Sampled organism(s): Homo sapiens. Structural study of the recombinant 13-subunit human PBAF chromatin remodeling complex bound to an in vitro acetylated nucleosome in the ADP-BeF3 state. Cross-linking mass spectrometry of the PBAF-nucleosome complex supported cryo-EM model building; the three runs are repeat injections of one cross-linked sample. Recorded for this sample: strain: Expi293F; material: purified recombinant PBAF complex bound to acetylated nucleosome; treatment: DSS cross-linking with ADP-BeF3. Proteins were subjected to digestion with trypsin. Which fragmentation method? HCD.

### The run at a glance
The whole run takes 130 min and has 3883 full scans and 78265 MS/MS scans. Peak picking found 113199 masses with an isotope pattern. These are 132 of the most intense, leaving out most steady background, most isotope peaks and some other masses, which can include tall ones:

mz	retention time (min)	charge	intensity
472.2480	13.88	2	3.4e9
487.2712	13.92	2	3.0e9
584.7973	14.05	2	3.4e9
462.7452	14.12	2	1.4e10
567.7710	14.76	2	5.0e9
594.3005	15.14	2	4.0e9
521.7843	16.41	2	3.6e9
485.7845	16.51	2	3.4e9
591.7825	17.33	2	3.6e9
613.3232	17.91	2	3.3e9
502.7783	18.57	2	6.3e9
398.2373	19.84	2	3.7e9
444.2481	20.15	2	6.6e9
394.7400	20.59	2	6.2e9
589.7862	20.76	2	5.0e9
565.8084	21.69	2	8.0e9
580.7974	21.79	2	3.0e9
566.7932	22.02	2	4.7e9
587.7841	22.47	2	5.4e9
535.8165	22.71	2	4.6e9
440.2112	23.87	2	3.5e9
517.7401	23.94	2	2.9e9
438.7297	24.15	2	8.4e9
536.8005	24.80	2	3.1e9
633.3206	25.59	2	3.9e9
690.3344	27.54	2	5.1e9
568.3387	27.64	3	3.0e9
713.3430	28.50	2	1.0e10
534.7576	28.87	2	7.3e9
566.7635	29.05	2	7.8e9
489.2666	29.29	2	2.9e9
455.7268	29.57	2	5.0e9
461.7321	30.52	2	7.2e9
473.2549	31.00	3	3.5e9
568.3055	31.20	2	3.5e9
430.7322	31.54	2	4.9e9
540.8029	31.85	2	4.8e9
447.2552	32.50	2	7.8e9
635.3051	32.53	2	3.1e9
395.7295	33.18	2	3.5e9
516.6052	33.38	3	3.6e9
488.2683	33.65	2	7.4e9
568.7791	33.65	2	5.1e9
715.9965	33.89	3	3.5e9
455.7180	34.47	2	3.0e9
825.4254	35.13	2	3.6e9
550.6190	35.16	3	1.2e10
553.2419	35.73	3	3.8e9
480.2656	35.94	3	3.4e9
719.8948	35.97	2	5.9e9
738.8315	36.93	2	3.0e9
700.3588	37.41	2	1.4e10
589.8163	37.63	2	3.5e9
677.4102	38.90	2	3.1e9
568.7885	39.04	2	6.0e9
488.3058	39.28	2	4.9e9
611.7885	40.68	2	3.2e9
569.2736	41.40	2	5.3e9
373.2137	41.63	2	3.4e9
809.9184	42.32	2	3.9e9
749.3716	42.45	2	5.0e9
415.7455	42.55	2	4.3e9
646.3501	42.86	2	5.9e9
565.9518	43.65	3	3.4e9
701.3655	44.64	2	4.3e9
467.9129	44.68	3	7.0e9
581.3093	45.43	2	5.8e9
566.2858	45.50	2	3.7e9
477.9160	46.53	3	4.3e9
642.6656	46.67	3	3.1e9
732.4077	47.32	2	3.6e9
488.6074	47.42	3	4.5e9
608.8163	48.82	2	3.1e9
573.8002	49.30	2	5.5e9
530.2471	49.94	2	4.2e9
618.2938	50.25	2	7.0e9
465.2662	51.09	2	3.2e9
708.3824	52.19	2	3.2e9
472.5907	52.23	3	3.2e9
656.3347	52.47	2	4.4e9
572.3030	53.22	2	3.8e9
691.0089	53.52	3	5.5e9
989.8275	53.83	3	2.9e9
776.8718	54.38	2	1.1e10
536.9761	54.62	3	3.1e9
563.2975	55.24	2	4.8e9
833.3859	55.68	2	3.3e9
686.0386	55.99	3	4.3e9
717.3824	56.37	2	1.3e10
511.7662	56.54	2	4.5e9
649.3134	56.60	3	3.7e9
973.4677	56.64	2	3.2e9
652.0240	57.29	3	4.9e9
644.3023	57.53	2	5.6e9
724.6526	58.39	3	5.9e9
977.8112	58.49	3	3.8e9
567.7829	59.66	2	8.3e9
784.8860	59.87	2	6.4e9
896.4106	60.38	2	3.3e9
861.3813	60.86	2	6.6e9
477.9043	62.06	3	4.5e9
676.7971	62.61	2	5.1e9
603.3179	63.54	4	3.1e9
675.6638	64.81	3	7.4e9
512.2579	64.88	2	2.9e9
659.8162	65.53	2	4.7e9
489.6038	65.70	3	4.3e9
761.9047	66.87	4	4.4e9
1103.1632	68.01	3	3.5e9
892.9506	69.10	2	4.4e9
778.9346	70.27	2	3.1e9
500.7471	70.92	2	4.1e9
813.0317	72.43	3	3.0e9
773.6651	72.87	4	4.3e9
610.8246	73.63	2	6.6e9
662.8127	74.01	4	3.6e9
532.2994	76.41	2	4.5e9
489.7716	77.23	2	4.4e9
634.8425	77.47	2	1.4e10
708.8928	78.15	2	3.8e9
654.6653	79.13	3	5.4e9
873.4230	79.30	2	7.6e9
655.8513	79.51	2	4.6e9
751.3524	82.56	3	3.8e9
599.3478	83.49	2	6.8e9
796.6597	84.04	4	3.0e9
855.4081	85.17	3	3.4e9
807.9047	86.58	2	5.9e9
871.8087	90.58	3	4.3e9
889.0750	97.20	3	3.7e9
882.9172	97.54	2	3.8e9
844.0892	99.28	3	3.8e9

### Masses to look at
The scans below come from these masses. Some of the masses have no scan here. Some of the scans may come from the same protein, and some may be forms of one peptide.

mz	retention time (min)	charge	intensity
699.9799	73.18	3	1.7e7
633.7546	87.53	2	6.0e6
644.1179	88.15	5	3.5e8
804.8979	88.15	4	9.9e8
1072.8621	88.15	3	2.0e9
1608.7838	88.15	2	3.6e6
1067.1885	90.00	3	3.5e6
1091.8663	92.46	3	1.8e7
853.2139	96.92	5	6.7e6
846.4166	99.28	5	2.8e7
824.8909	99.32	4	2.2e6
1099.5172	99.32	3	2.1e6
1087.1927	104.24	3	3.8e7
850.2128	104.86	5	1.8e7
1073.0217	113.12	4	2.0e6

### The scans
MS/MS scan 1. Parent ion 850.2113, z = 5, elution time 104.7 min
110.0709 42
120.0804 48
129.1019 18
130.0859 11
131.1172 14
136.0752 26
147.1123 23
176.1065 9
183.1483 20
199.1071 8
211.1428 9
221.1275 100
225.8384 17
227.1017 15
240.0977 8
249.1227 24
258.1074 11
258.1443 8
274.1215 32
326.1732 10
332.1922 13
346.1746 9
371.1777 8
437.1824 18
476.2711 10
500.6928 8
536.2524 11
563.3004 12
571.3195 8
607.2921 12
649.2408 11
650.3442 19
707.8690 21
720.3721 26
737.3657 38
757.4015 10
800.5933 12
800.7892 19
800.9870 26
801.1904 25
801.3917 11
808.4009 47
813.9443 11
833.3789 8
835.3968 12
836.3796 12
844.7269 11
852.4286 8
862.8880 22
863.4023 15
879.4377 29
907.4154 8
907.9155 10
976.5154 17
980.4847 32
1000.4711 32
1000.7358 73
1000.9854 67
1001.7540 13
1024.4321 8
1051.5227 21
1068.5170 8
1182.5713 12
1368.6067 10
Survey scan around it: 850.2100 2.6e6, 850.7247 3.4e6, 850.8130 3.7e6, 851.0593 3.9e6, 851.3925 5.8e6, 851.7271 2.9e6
Plausible peptides:
1. TFPLC[Carbamidomethyl]FDDHDPAVIHEN[Deamidated]ASQPEVLVPIRLDMEIDGQK (confidence 0.35)
2. TFPLC[Carbamidomethyl]FDDHDPAVIHENASQPEVLVPIRLDMEIDGQK as its M+1 isotope (confidence 0.15)
3. TFPLC[Carbamidomethyl]FDDHDPAVIHENASQ[Deamidated]PEVLVPIRLDMEIDGQK (confidence 0.05)
Assignments (top candidate): 110.0709 imm(H); 120.0804 imm(F); 129.1019 y1-H2O; 130.0859 y1-NH3; 147.1123 y1; 221.1275 a2; 249.1227 b2; 258.1443 y2-NH3; 332.1922 y3; 346.1746 b3; 707.8690 y12^2; 757.4015 y13^2; 800.5933 y35^5; 800.7892 y35^5 isotope; 800.9870 y35^5 2nd isotope; 801.1904 y35^5 3rd isotope; 813.9443 y14^2

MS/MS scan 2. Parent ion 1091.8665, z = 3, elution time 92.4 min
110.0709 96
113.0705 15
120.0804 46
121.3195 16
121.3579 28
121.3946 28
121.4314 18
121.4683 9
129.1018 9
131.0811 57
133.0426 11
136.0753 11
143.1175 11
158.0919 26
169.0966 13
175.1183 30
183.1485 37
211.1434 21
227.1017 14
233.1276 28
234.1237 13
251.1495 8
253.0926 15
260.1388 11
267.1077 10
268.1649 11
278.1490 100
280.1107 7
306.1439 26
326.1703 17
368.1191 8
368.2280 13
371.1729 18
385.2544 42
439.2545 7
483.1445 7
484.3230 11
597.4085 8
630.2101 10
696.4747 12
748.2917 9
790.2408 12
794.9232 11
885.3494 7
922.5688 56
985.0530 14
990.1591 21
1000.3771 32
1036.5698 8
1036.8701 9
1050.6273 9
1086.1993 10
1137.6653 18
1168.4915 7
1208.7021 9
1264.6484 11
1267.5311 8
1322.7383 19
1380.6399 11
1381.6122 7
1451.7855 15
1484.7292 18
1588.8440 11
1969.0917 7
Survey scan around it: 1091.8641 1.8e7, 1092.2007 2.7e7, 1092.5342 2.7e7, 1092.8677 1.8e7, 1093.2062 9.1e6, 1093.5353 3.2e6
Plausible peptides:
1. [Carbamidomethyl]-TFPLC[Carbamidomethyl]FDDHDPAVIHENASQPEVLVPIR (confidence 0.70)
Assignments: 110.0709 imm(H); 120.0804 imm(F); 131.0811 a1; 133.0426 imm(C(cam)); 158.0919 y1-NH3; 169.0966 internal PA; 175.1183 y1; 183.1485 internal PL-CO; 211.1434 internal PL; 227.1017 internal PE; 251.1495 internal IH; 253.0926 internal DH; 267.1077 internal HE; 268.1649 internal PAV; 278.1490 a2; 306.1439 b2; 326.1703 internal PEV; 368.1191 internal DDH; 368.2280 y3-NH3; 371.1729 internal PLC[Carbamidomethyl]; 385.2544 y3; 439.2545 internal PEVL; 483.1445 internal DDHD; 484.3230 y4; 597.4085 y5; 696.4747 y6; 748.2917 internal PLC[Carbamidomethyl]FDD; 794.9232 y14^2; 922.5688 y8; 985.0530 y18^2; 990.1591 y26^3; 1050.6273 y9; 1086.1993 parent-NH3^3; 1137.6653 y10; 1208.7021 y11; 1322.7383 y12; 1451.7855 y13; 1484.7292 y26^2; 1588.8440 y14; 1969.0917 y18

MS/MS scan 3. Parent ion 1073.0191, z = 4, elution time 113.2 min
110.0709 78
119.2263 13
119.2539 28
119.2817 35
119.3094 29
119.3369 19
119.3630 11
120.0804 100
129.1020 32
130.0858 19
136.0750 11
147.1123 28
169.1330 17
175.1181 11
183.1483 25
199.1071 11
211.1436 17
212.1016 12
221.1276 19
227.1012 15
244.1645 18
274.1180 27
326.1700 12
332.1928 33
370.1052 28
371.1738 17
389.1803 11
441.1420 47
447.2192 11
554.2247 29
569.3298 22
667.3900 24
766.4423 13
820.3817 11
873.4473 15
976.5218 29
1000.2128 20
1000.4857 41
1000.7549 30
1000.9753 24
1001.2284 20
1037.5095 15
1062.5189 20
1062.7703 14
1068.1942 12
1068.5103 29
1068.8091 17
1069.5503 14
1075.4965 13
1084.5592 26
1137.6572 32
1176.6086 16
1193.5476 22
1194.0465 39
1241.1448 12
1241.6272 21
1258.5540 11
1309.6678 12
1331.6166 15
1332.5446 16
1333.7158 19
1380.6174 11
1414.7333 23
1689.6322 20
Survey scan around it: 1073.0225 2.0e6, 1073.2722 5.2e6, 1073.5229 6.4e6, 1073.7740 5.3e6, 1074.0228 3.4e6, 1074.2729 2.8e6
Plausible peptides:
1. [Carbamyl]-TFPLC[Carbamidomethyl]FDDHDPAVIHENASQPEVLVPIRLDMEIDGQK (confidence 0.35)
Assignments: 110.0709 imm(H); 120.0804 imm(F); 129.1020 y1-H2O; 130.0858 y1-NH3; 147.1123 y1; 274.1180 b2-H2O; 326.1700 internal PEV; 332.1928 y3; 371.1738 b3-H2O; 389.1803 b3; 447.2192 y4; 820.3817 y7; 873.4473 y23^3; 976.5218 y17^2; 1068.5103 parent-H2O^4; 1176.6086 y21^2; 1241.1448 y22^2; 1309.6678 y23^2; 1414.7333 y12

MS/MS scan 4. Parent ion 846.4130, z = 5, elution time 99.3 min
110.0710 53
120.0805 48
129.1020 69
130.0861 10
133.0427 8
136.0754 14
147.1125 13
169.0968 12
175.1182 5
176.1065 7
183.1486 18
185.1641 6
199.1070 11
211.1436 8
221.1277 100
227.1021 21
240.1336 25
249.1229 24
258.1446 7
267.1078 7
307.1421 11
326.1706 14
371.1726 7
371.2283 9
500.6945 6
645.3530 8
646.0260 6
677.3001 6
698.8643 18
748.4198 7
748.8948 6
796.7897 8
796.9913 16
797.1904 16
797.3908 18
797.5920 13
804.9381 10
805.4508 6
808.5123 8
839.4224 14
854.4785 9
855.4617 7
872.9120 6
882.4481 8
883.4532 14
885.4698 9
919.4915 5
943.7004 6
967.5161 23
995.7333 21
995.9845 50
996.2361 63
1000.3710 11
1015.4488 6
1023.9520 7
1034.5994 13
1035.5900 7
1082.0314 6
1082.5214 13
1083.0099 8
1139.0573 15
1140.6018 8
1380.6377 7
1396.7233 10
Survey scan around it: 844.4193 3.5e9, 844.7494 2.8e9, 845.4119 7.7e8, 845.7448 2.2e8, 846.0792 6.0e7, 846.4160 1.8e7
Plausible peptides:
1. TFPLC[Carbamidomethyl]FDDHDPAVIHENASQPEVLVPIRLDMEID[Dehydrated]GQK (confidence 0.15)
2. TFPLC[Carbamidomethyl]FDDHDPAVIHENASQPEVLVPIRLD[Dehydrated]MEIDGQK (confidence 0.15)
3. TFPLC[Carbamidomethyl]FDDHDPAVIHENASQPEVLVPIRLDME[Dehydrated]IDGQK (confidence 0.05)
The fragments leave the site open.
Assignments (top candidate): 110.0710 imm(H); 120.0805 imm(F); 129.1020 y1-H2O; 130.0861 y1-NH3; 133.0427 imm(C(cam)); 147.1125 y1; 221.1277 a2; 249.1229 b2; 258.1446 y2-NH3; 326.1706 internal PEV; 371.1726 internal PLC[Carbamidomethyl]; 645.3530 y17^3; 698.8643 y12^2; 796.7897 y35^5; 796.9913 y35^5 isotope; 797.1904 y35^5 2nd isotope; 797.3908 y35^5 3rd isotope; 804.9381 y14^2; 854.4785 y15^2; 967.5161 y17^2; 1396.7233 y12

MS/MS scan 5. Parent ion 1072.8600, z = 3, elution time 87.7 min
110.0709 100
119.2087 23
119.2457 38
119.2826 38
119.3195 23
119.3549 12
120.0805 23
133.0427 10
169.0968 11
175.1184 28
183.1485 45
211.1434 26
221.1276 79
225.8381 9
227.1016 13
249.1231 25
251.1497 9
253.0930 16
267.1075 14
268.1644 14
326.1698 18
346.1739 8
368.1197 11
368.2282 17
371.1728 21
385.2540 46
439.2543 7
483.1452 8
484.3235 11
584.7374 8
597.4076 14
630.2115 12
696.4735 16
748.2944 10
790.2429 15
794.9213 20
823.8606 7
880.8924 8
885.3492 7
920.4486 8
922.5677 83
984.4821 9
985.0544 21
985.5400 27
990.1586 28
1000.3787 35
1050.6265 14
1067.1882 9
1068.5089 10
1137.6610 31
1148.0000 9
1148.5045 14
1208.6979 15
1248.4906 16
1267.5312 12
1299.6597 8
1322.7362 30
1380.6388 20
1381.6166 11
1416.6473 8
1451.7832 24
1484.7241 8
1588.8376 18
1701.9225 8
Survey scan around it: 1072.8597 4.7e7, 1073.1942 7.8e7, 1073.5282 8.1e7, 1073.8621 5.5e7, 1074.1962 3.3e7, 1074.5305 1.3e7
Plausible peptides:
1. TFPLC[Carbamidomethyl]FDDHDPAVIHENASQPEVLVPIR (confidence 0.99)
Assignments: 110.0709 imm(H); 120.0805 imm(F); 133.0427 imm(C(cam)); 169.0968 internal PA; 175.1184 y1; 183.1485 internal PL-CO; 211.1434 internal PL; 221.1276 a2; 227.1016 internal PE; 249.1231 b2; 251.1497 internal IH; 253.0930 internal DH; 267.1075 internal HE; 268.1644 internal PAV; 326.1698 internal PEV; 346.1739 b3; 368.1197 internal DDH; 368.2282 y3-NH3; 371.1728 internal PLC[Carbamidomethyl]; 385.2540 y3; 439.2543 internal PEVL; 483.1452 internal DDHD; 484.3235 y4; 597.4076 y5; 696.4735 y6; 748.2944 internal PLC[Carbamidomethyl]FDD; 794.9213 y14^2; 922.5677 y8; 985.0544 y18^2; 990.1586 y26^3; 1050.6265 y9; 1067.1882 parent-NH3^3; 1137.6610 y10; 1148.0000 b20^2; 1148.5045 b20^2 isotope; 1208.6979 y11; 1248.4906 b10; 1299.6597 y23^2; 1322.7362 y12; 1416.6473 b25^2; 1451.7832 y13; 1484.7241 y26^2; 1588.8376 y14; 1701.9225 y15

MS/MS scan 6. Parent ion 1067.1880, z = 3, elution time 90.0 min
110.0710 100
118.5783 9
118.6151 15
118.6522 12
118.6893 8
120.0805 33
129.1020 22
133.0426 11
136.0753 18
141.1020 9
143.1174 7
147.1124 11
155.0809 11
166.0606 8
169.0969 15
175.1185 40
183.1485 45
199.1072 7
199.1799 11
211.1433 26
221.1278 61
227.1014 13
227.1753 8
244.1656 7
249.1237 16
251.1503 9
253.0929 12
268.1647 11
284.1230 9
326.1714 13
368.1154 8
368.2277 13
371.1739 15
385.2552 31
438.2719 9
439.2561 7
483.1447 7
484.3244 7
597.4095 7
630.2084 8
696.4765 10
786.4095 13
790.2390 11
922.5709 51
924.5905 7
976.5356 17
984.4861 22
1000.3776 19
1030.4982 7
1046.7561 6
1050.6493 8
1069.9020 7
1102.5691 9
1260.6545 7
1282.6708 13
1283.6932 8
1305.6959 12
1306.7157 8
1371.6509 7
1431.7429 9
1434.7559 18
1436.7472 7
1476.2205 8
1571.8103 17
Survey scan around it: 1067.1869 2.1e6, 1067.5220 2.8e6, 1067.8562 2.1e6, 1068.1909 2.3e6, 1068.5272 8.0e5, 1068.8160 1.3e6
Plausible peptides:
1. TFPLC[Carbamidomethyl]FDDHDPAVIHEN[Ammonia-loss]ASQPEVLVPIR (confidence 0.30)
2. TFPLC[Carbamidomethyl]FDDHDPAVIHENASQ[Ammonia-loss]PEVLVPIR (confidence 0.10)
The fragments leave the site open.
Assignments (top candidate): 110.0710 imm(H); 120.0805 imm(F); 133.0426 imm(C(cam)); 141.1020 internal PA-CO; 169.0969 internal PA; 175.1185 y1; 183.1485 internal PL-CO; 199.1072 internal PE-CO; 211.1433 internal PL; 221.1278 a2; 227.1014 internal PE; 249.1237 b2; 251.1503 internal IH; 253.0929 internal DH; 268.1647 internal PAV; 284.1230 internal DPA; 326.1714 internal PEV; 368.2277 y3-NH3; 371.1739 internal PLC[Carbamidomethyl]; 385.2552 y3; 439.2561 internal PEVL; 483.1447 internal DDHD; 484.3244 y4; 597.4095 y5; 696.4765 y6; 786.4095 y14^2; 922.5709 y8; 976.5356 y18^2; 984.4861 y26^3; 1102.5691 y20^2; 1305.6959 y12; 1434.7559 y13; 1476.2205 y26^2; 1571.8103 y14

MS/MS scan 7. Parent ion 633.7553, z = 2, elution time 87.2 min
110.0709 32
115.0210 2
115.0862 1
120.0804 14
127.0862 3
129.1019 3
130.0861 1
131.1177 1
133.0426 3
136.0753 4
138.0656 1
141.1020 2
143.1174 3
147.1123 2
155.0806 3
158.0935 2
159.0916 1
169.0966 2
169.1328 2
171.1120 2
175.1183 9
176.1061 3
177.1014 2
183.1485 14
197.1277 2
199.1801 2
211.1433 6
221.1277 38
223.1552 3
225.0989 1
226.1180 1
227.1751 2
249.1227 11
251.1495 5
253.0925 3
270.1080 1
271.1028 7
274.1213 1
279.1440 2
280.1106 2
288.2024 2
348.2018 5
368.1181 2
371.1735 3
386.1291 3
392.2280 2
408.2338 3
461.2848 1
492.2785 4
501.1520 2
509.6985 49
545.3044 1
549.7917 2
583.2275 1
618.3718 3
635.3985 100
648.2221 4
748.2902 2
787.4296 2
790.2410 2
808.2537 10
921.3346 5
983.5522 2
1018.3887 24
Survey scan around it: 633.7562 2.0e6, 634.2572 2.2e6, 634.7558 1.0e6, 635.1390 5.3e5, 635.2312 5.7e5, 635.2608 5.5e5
Plausible peptides:
1. TFPLC[Carbamidomethyl]FDDHD (confidence 0.99)
Assignments: 110.0709 imm(H); 120.0804 imm(F); 133.0426 imm(C(cam)); 183.1485 internal PL-CO; 211.1433 internal PL; 221.1277 a2; 249.1227 b2; 253.0925 y2-H2O; 271.1028 y2; 274.1213 internal LC[Carbamidomethyl]; 368.1181 y3-H2O; 371.1735 internal PLC[Carbamidomethyl]; 386.1291 y3; 501.1520 y4; 509.6985 y8^2; 583.2275 y9^2; 648.2221 y5; 748.2902 internal PLC[Carbamidomethyl]FDD; 790.2410 y6-H2O; 808.2537 y6; 921.3346 y7; 1018.3887 y8

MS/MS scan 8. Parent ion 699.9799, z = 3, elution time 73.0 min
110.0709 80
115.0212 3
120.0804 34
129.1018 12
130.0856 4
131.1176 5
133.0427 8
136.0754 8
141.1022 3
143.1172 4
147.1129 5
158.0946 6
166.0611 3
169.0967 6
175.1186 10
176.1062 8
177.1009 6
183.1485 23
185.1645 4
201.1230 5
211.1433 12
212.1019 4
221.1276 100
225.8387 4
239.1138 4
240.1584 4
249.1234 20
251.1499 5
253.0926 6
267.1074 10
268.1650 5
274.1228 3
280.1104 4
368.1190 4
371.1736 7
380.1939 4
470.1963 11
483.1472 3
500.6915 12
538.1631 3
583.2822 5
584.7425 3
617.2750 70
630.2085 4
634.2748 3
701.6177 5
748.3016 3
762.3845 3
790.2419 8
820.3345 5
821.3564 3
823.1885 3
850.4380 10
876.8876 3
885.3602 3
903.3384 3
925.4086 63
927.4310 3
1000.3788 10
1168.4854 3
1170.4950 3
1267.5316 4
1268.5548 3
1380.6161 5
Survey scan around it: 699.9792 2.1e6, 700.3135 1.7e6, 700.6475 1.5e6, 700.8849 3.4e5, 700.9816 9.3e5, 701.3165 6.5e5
Relative to scan 5, the neutral mass is about 1118.64 Da lighter. Recurring here: that scan's b2. Shifted by that mass, divided by the ion's charge: that scan's y14 to 470.1963 (y4 here), y15 to 583.2822 (y5 here), y26^2 to 925.4086 (y16^2 here), y26^3 to 617.2750 (y16^3 here).
Plausible peptides:
1. TFPLC[Carbamidomethyl]FDDHDPAVIHENA (confidence 0.90)
Assignments: 110.0709 imm(H); 120.0804 imm(F); 133.0427 imm(C(cam)); 141.1022 internal PA-CO; 169.0967 internal PA; 183.1485 internal PL-CO; 211.1433 internal PL; 221.1276 a2; 239.1138 internal HE-CO; 249.1234 b2; 251.1499 internal IH; 253.0926 internal DH; 267.1074 internal HE; 268.1650 internal PAV; 274.1228 internal LC[Carbamidomethyl]; 368.1190 internal DDH; 371.1736 internal PLC[Carbamidomethyl]; 380.1939 internal IHE; 470.1963 y4; 483.1472 internal DDHD; 583.2822 y5; 617.2750 y16^3; 820.3345 y14^2; 850.4380 y8; 876.8876 y15^2; 925.4086 y16^2

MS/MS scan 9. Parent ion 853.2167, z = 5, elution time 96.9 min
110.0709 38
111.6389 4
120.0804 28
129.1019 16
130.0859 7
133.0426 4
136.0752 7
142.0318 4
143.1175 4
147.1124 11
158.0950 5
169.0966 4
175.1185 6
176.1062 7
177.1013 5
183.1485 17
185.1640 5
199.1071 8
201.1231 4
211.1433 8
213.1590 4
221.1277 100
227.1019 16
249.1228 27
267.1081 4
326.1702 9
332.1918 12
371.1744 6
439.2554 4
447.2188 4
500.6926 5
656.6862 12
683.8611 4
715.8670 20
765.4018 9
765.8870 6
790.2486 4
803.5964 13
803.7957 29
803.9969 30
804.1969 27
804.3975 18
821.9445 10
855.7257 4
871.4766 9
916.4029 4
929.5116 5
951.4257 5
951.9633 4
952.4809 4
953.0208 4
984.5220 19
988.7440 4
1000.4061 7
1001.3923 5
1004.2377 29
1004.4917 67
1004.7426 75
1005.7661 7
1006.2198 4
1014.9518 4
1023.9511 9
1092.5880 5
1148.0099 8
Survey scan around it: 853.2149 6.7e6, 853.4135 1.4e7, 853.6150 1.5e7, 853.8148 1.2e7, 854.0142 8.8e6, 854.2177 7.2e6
Plausible peptides:
1. TFPLC[Carbamidomethyl]FDDHDPAVIHENASQPEVLVPIRLDM[Oxidation]EIDGQK (confidence 0.90)
Assignments: 110.0709 imm(H); 120.0804 imm(F); 129.1019 y1-H2O; 130.0859 y1-NH3; 133.0426 imm(C(cam)); 147.1124 y1; 221.1277 a2; 249.1228 b2; 326.1702 internal PEV; 332.1918 y3; 371.1744 internal PLC[Carbamidomethyl]; 439.2554 internal PEVL; 447.2188 y4; 656.6862 y17^3; 715.8670 y12^2; 765.4018 y13^2; 803.5964 y35^5; 803.7957 y35^5 isotope; 803.9969 y35^5 2nd isotope; 804.1969 y35^5 3rd isotope; 821.9445 y14^2; 871.4766 y15^2; 984.5220 y17^2; 1148.0099 b20^2

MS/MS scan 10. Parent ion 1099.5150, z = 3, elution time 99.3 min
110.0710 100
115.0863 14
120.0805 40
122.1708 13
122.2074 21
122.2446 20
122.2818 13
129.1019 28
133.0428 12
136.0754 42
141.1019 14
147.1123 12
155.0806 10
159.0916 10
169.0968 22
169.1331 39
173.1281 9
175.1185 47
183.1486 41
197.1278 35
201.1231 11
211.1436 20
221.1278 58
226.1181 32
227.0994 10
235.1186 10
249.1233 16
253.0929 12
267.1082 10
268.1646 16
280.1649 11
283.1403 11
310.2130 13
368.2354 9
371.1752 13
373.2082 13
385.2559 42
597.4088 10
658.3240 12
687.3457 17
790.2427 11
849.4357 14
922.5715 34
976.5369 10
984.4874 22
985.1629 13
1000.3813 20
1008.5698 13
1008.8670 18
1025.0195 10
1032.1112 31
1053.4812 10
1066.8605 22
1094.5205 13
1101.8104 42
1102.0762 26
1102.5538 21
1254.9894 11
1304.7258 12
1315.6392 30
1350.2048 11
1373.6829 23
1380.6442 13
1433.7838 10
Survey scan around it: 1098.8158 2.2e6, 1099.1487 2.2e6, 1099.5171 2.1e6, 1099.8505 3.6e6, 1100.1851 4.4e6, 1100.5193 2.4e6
Relative to scan 5, this peptide measures about 79.97 Da heavier. The peaks in common include that scan's b2, y1, y3, y5 and y8.
Plausible peptides:
1. TFPLC[Carbamidomethyl]FDDHDPAVIHENAS[Phospho]QPEVLVPIR (confidence 0.85)
Assignments: 110.0710 imm(H); 120.0805 imm(F); 133.0428 imm(C(cam)); 175.1185 y1; 221.1278 a2; 249.1233 b2; 268.1646 internal PAV; 310.2130 internal LVP; 371.1752 internal PLC[Carbamidomethyl]; 385.2559 y3; 597.4088 y5; 922.5715 y8; 1066.8605 parent-H3PO4^3; 1102.0762 y20-H3PO4^2; 1304.7258 y12-H3PO4; 1433.7838 y13-H3PO4

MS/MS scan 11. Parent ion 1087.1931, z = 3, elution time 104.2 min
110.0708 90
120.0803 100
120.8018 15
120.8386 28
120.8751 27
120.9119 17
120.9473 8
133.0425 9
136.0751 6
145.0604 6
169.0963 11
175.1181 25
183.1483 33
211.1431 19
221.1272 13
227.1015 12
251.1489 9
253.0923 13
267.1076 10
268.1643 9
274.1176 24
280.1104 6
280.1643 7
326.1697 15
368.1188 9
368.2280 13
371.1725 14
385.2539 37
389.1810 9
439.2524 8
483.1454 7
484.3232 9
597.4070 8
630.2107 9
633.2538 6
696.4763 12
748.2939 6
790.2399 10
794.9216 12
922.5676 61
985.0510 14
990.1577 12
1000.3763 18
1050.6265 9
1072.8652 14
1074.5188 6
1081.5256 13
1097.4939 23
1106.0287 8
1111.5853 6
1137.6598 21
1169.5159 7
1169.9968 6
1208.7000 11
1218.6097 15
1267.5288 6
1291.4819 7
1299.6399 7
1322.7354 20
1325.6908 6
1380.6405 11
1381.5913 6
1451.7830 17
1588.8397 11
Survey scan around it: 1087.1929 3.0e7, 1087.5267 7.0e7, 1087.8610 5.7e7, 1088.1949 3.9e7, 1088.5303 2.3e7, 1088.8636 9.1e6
Against scan 5, this peptide measures about 43.00 Da heavier. Shared peaks include that scan's y11, y12, y13, y14, y14^2, y18^2, y23^2 and y26^3. Shifted by that mass, divided by the ion's charge: scan 5's b3 to 389.1810, b20^2 to 1169.5159.
Plausible peptides:
1. [Carbamyl]-TFPLC[Carbamidomethyl]FDDHDPAVIHENASQPEVLVPIR (confidence 0.90)
Assignments: 110.0708 imm(H); 120.0803 imm(F); 133.0425 imm(C(cam)); 145.0604 b1; 169.0963 internal PA; 175.1181 y1; 183.1483 internal PL-CO; 211.1431 internal PL; 227.1015 internal PE; 251.1489 internal IH; 253.0923 internal DH; 267.1076 internal HE; 268.1643 internal PAV; 274.1176 b2-H2O; 326.1697 internal PEV; 368.1188 internal DDH; 368.2280 y3-NH3; 371.1725 b3-H2O; 385.2539 y3; 389.1810 b3; 439.2524 internal PEVL; 483.1454 internal DDHD; 484.3232 y4; 597.4070 y5; 696.4763 y6; 748.2939 internal PLC[Carbamidomethyl]FDD; 794.9216 y14^2; 922.5676 y8; 985.0510 y18^2; 990.1577 y26^3; 1050.6265 y9; 1081.5256 parent-NH3^3; 1137.6598 y10; 1169.5159 b20^2; 1208.7000 y11; 1299.6399 y23^2; 1322.7354 y12; 1451.7830 y13; 1588.8397 y14

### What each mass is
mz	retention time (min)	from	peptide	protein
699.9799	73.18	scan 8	TFPLC[Carbamidomethyl]FDDHDPAVIHENA	SMARCB1
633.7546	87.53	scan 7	TFPLC[Carbamidomethyl]FDDHD	SMARCB1
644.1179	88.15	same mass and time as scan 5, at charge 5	TFPLC[Carbamidomethyl]FDDHDPAVIHENASQPEVLVPIR	SMARCB1
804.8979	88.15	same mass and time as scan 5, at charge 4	TFPLC[Carbamidomethyl]FDDHDPAVIHENASQPEVLVPIR	SMARCB1
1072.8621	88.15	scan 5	TFPLC[Carbamidomethyl]FDDHDPAVIHENASQPEVLVPIR	SMARCB1
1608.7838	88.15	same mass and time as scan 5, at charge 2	TFPLC[Carbamidomethyl]FDDHDPAVIHENASQPEVLVPIR	SMARCB1
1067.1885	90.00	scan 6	TFPLC[Carbamidomethyl]FDDHDPAVIHEN[Ammonia-loss]ASQPEVLVPIR (only a guess)	SMARCB1, if the peptide is right
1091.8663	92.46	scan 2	[Carbamidomethyl]-TFPLC[Carbamidomethyl]FDDHDPAVIHENASQPEVLVPIR (uncertain)	SMARCB1, if the peptide is right
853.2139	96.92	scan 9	TFPLC[Carbamidomethyl]FDDHDPAVIHENASQPEVLVPIRLDM[Oxidation]EIDGQK	SMARCB1
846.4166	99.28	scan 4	TFPLC[Carbamidomethyl]FDDHDPAVIHENASQPEVLVPIRLDMEID[Dehydrated]GQK (only a guess)	SMARCB1, if the peptide is right
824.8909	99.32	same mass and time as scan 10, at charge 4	TFPLC[Carbamidomethyl]FDDHDPAVIHENAS[Phospho]QPEVLVPIR	SMARCB1
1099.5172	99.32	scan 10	TFPLC[Carbamidomethyl]FDDHDPAVIHENAS[Phospho]QPEVLVPIR	SMARCB1
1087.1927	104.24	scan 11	[Carbamyl]-TFPLC[Carbamidomethyl]FDDHDPAVIHENASQPEVLVPIR	SMARCB1
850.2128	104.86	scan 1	TFPLC[Carbamidomethyl]FDDHDPAVIHEN[Deamidated]ASQPEVLVPIRLDMEIDGQK (only a guess)	SMARCB1, if the peptide is right
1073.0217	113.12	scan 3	[Carbamyl]-TFPLC[Carbamidomethyl]FDDHDPAVIHENASQPEVLVPIRLDMEIDGQK (only a guess)	SMARCB1, if the peptide is right

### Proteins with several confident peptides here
- Scans 5, 7, 8, 9, 10 and 11: 4 peptides of SWI/SNF-related matrix-associated actin-dependent regulator of chromatin subfamily B member 1 (SMARCB1, Q12824). These scans cover residues 163-199 of its 385 residues. Scans 1, 2, 3, 4 and 6 may belong here too.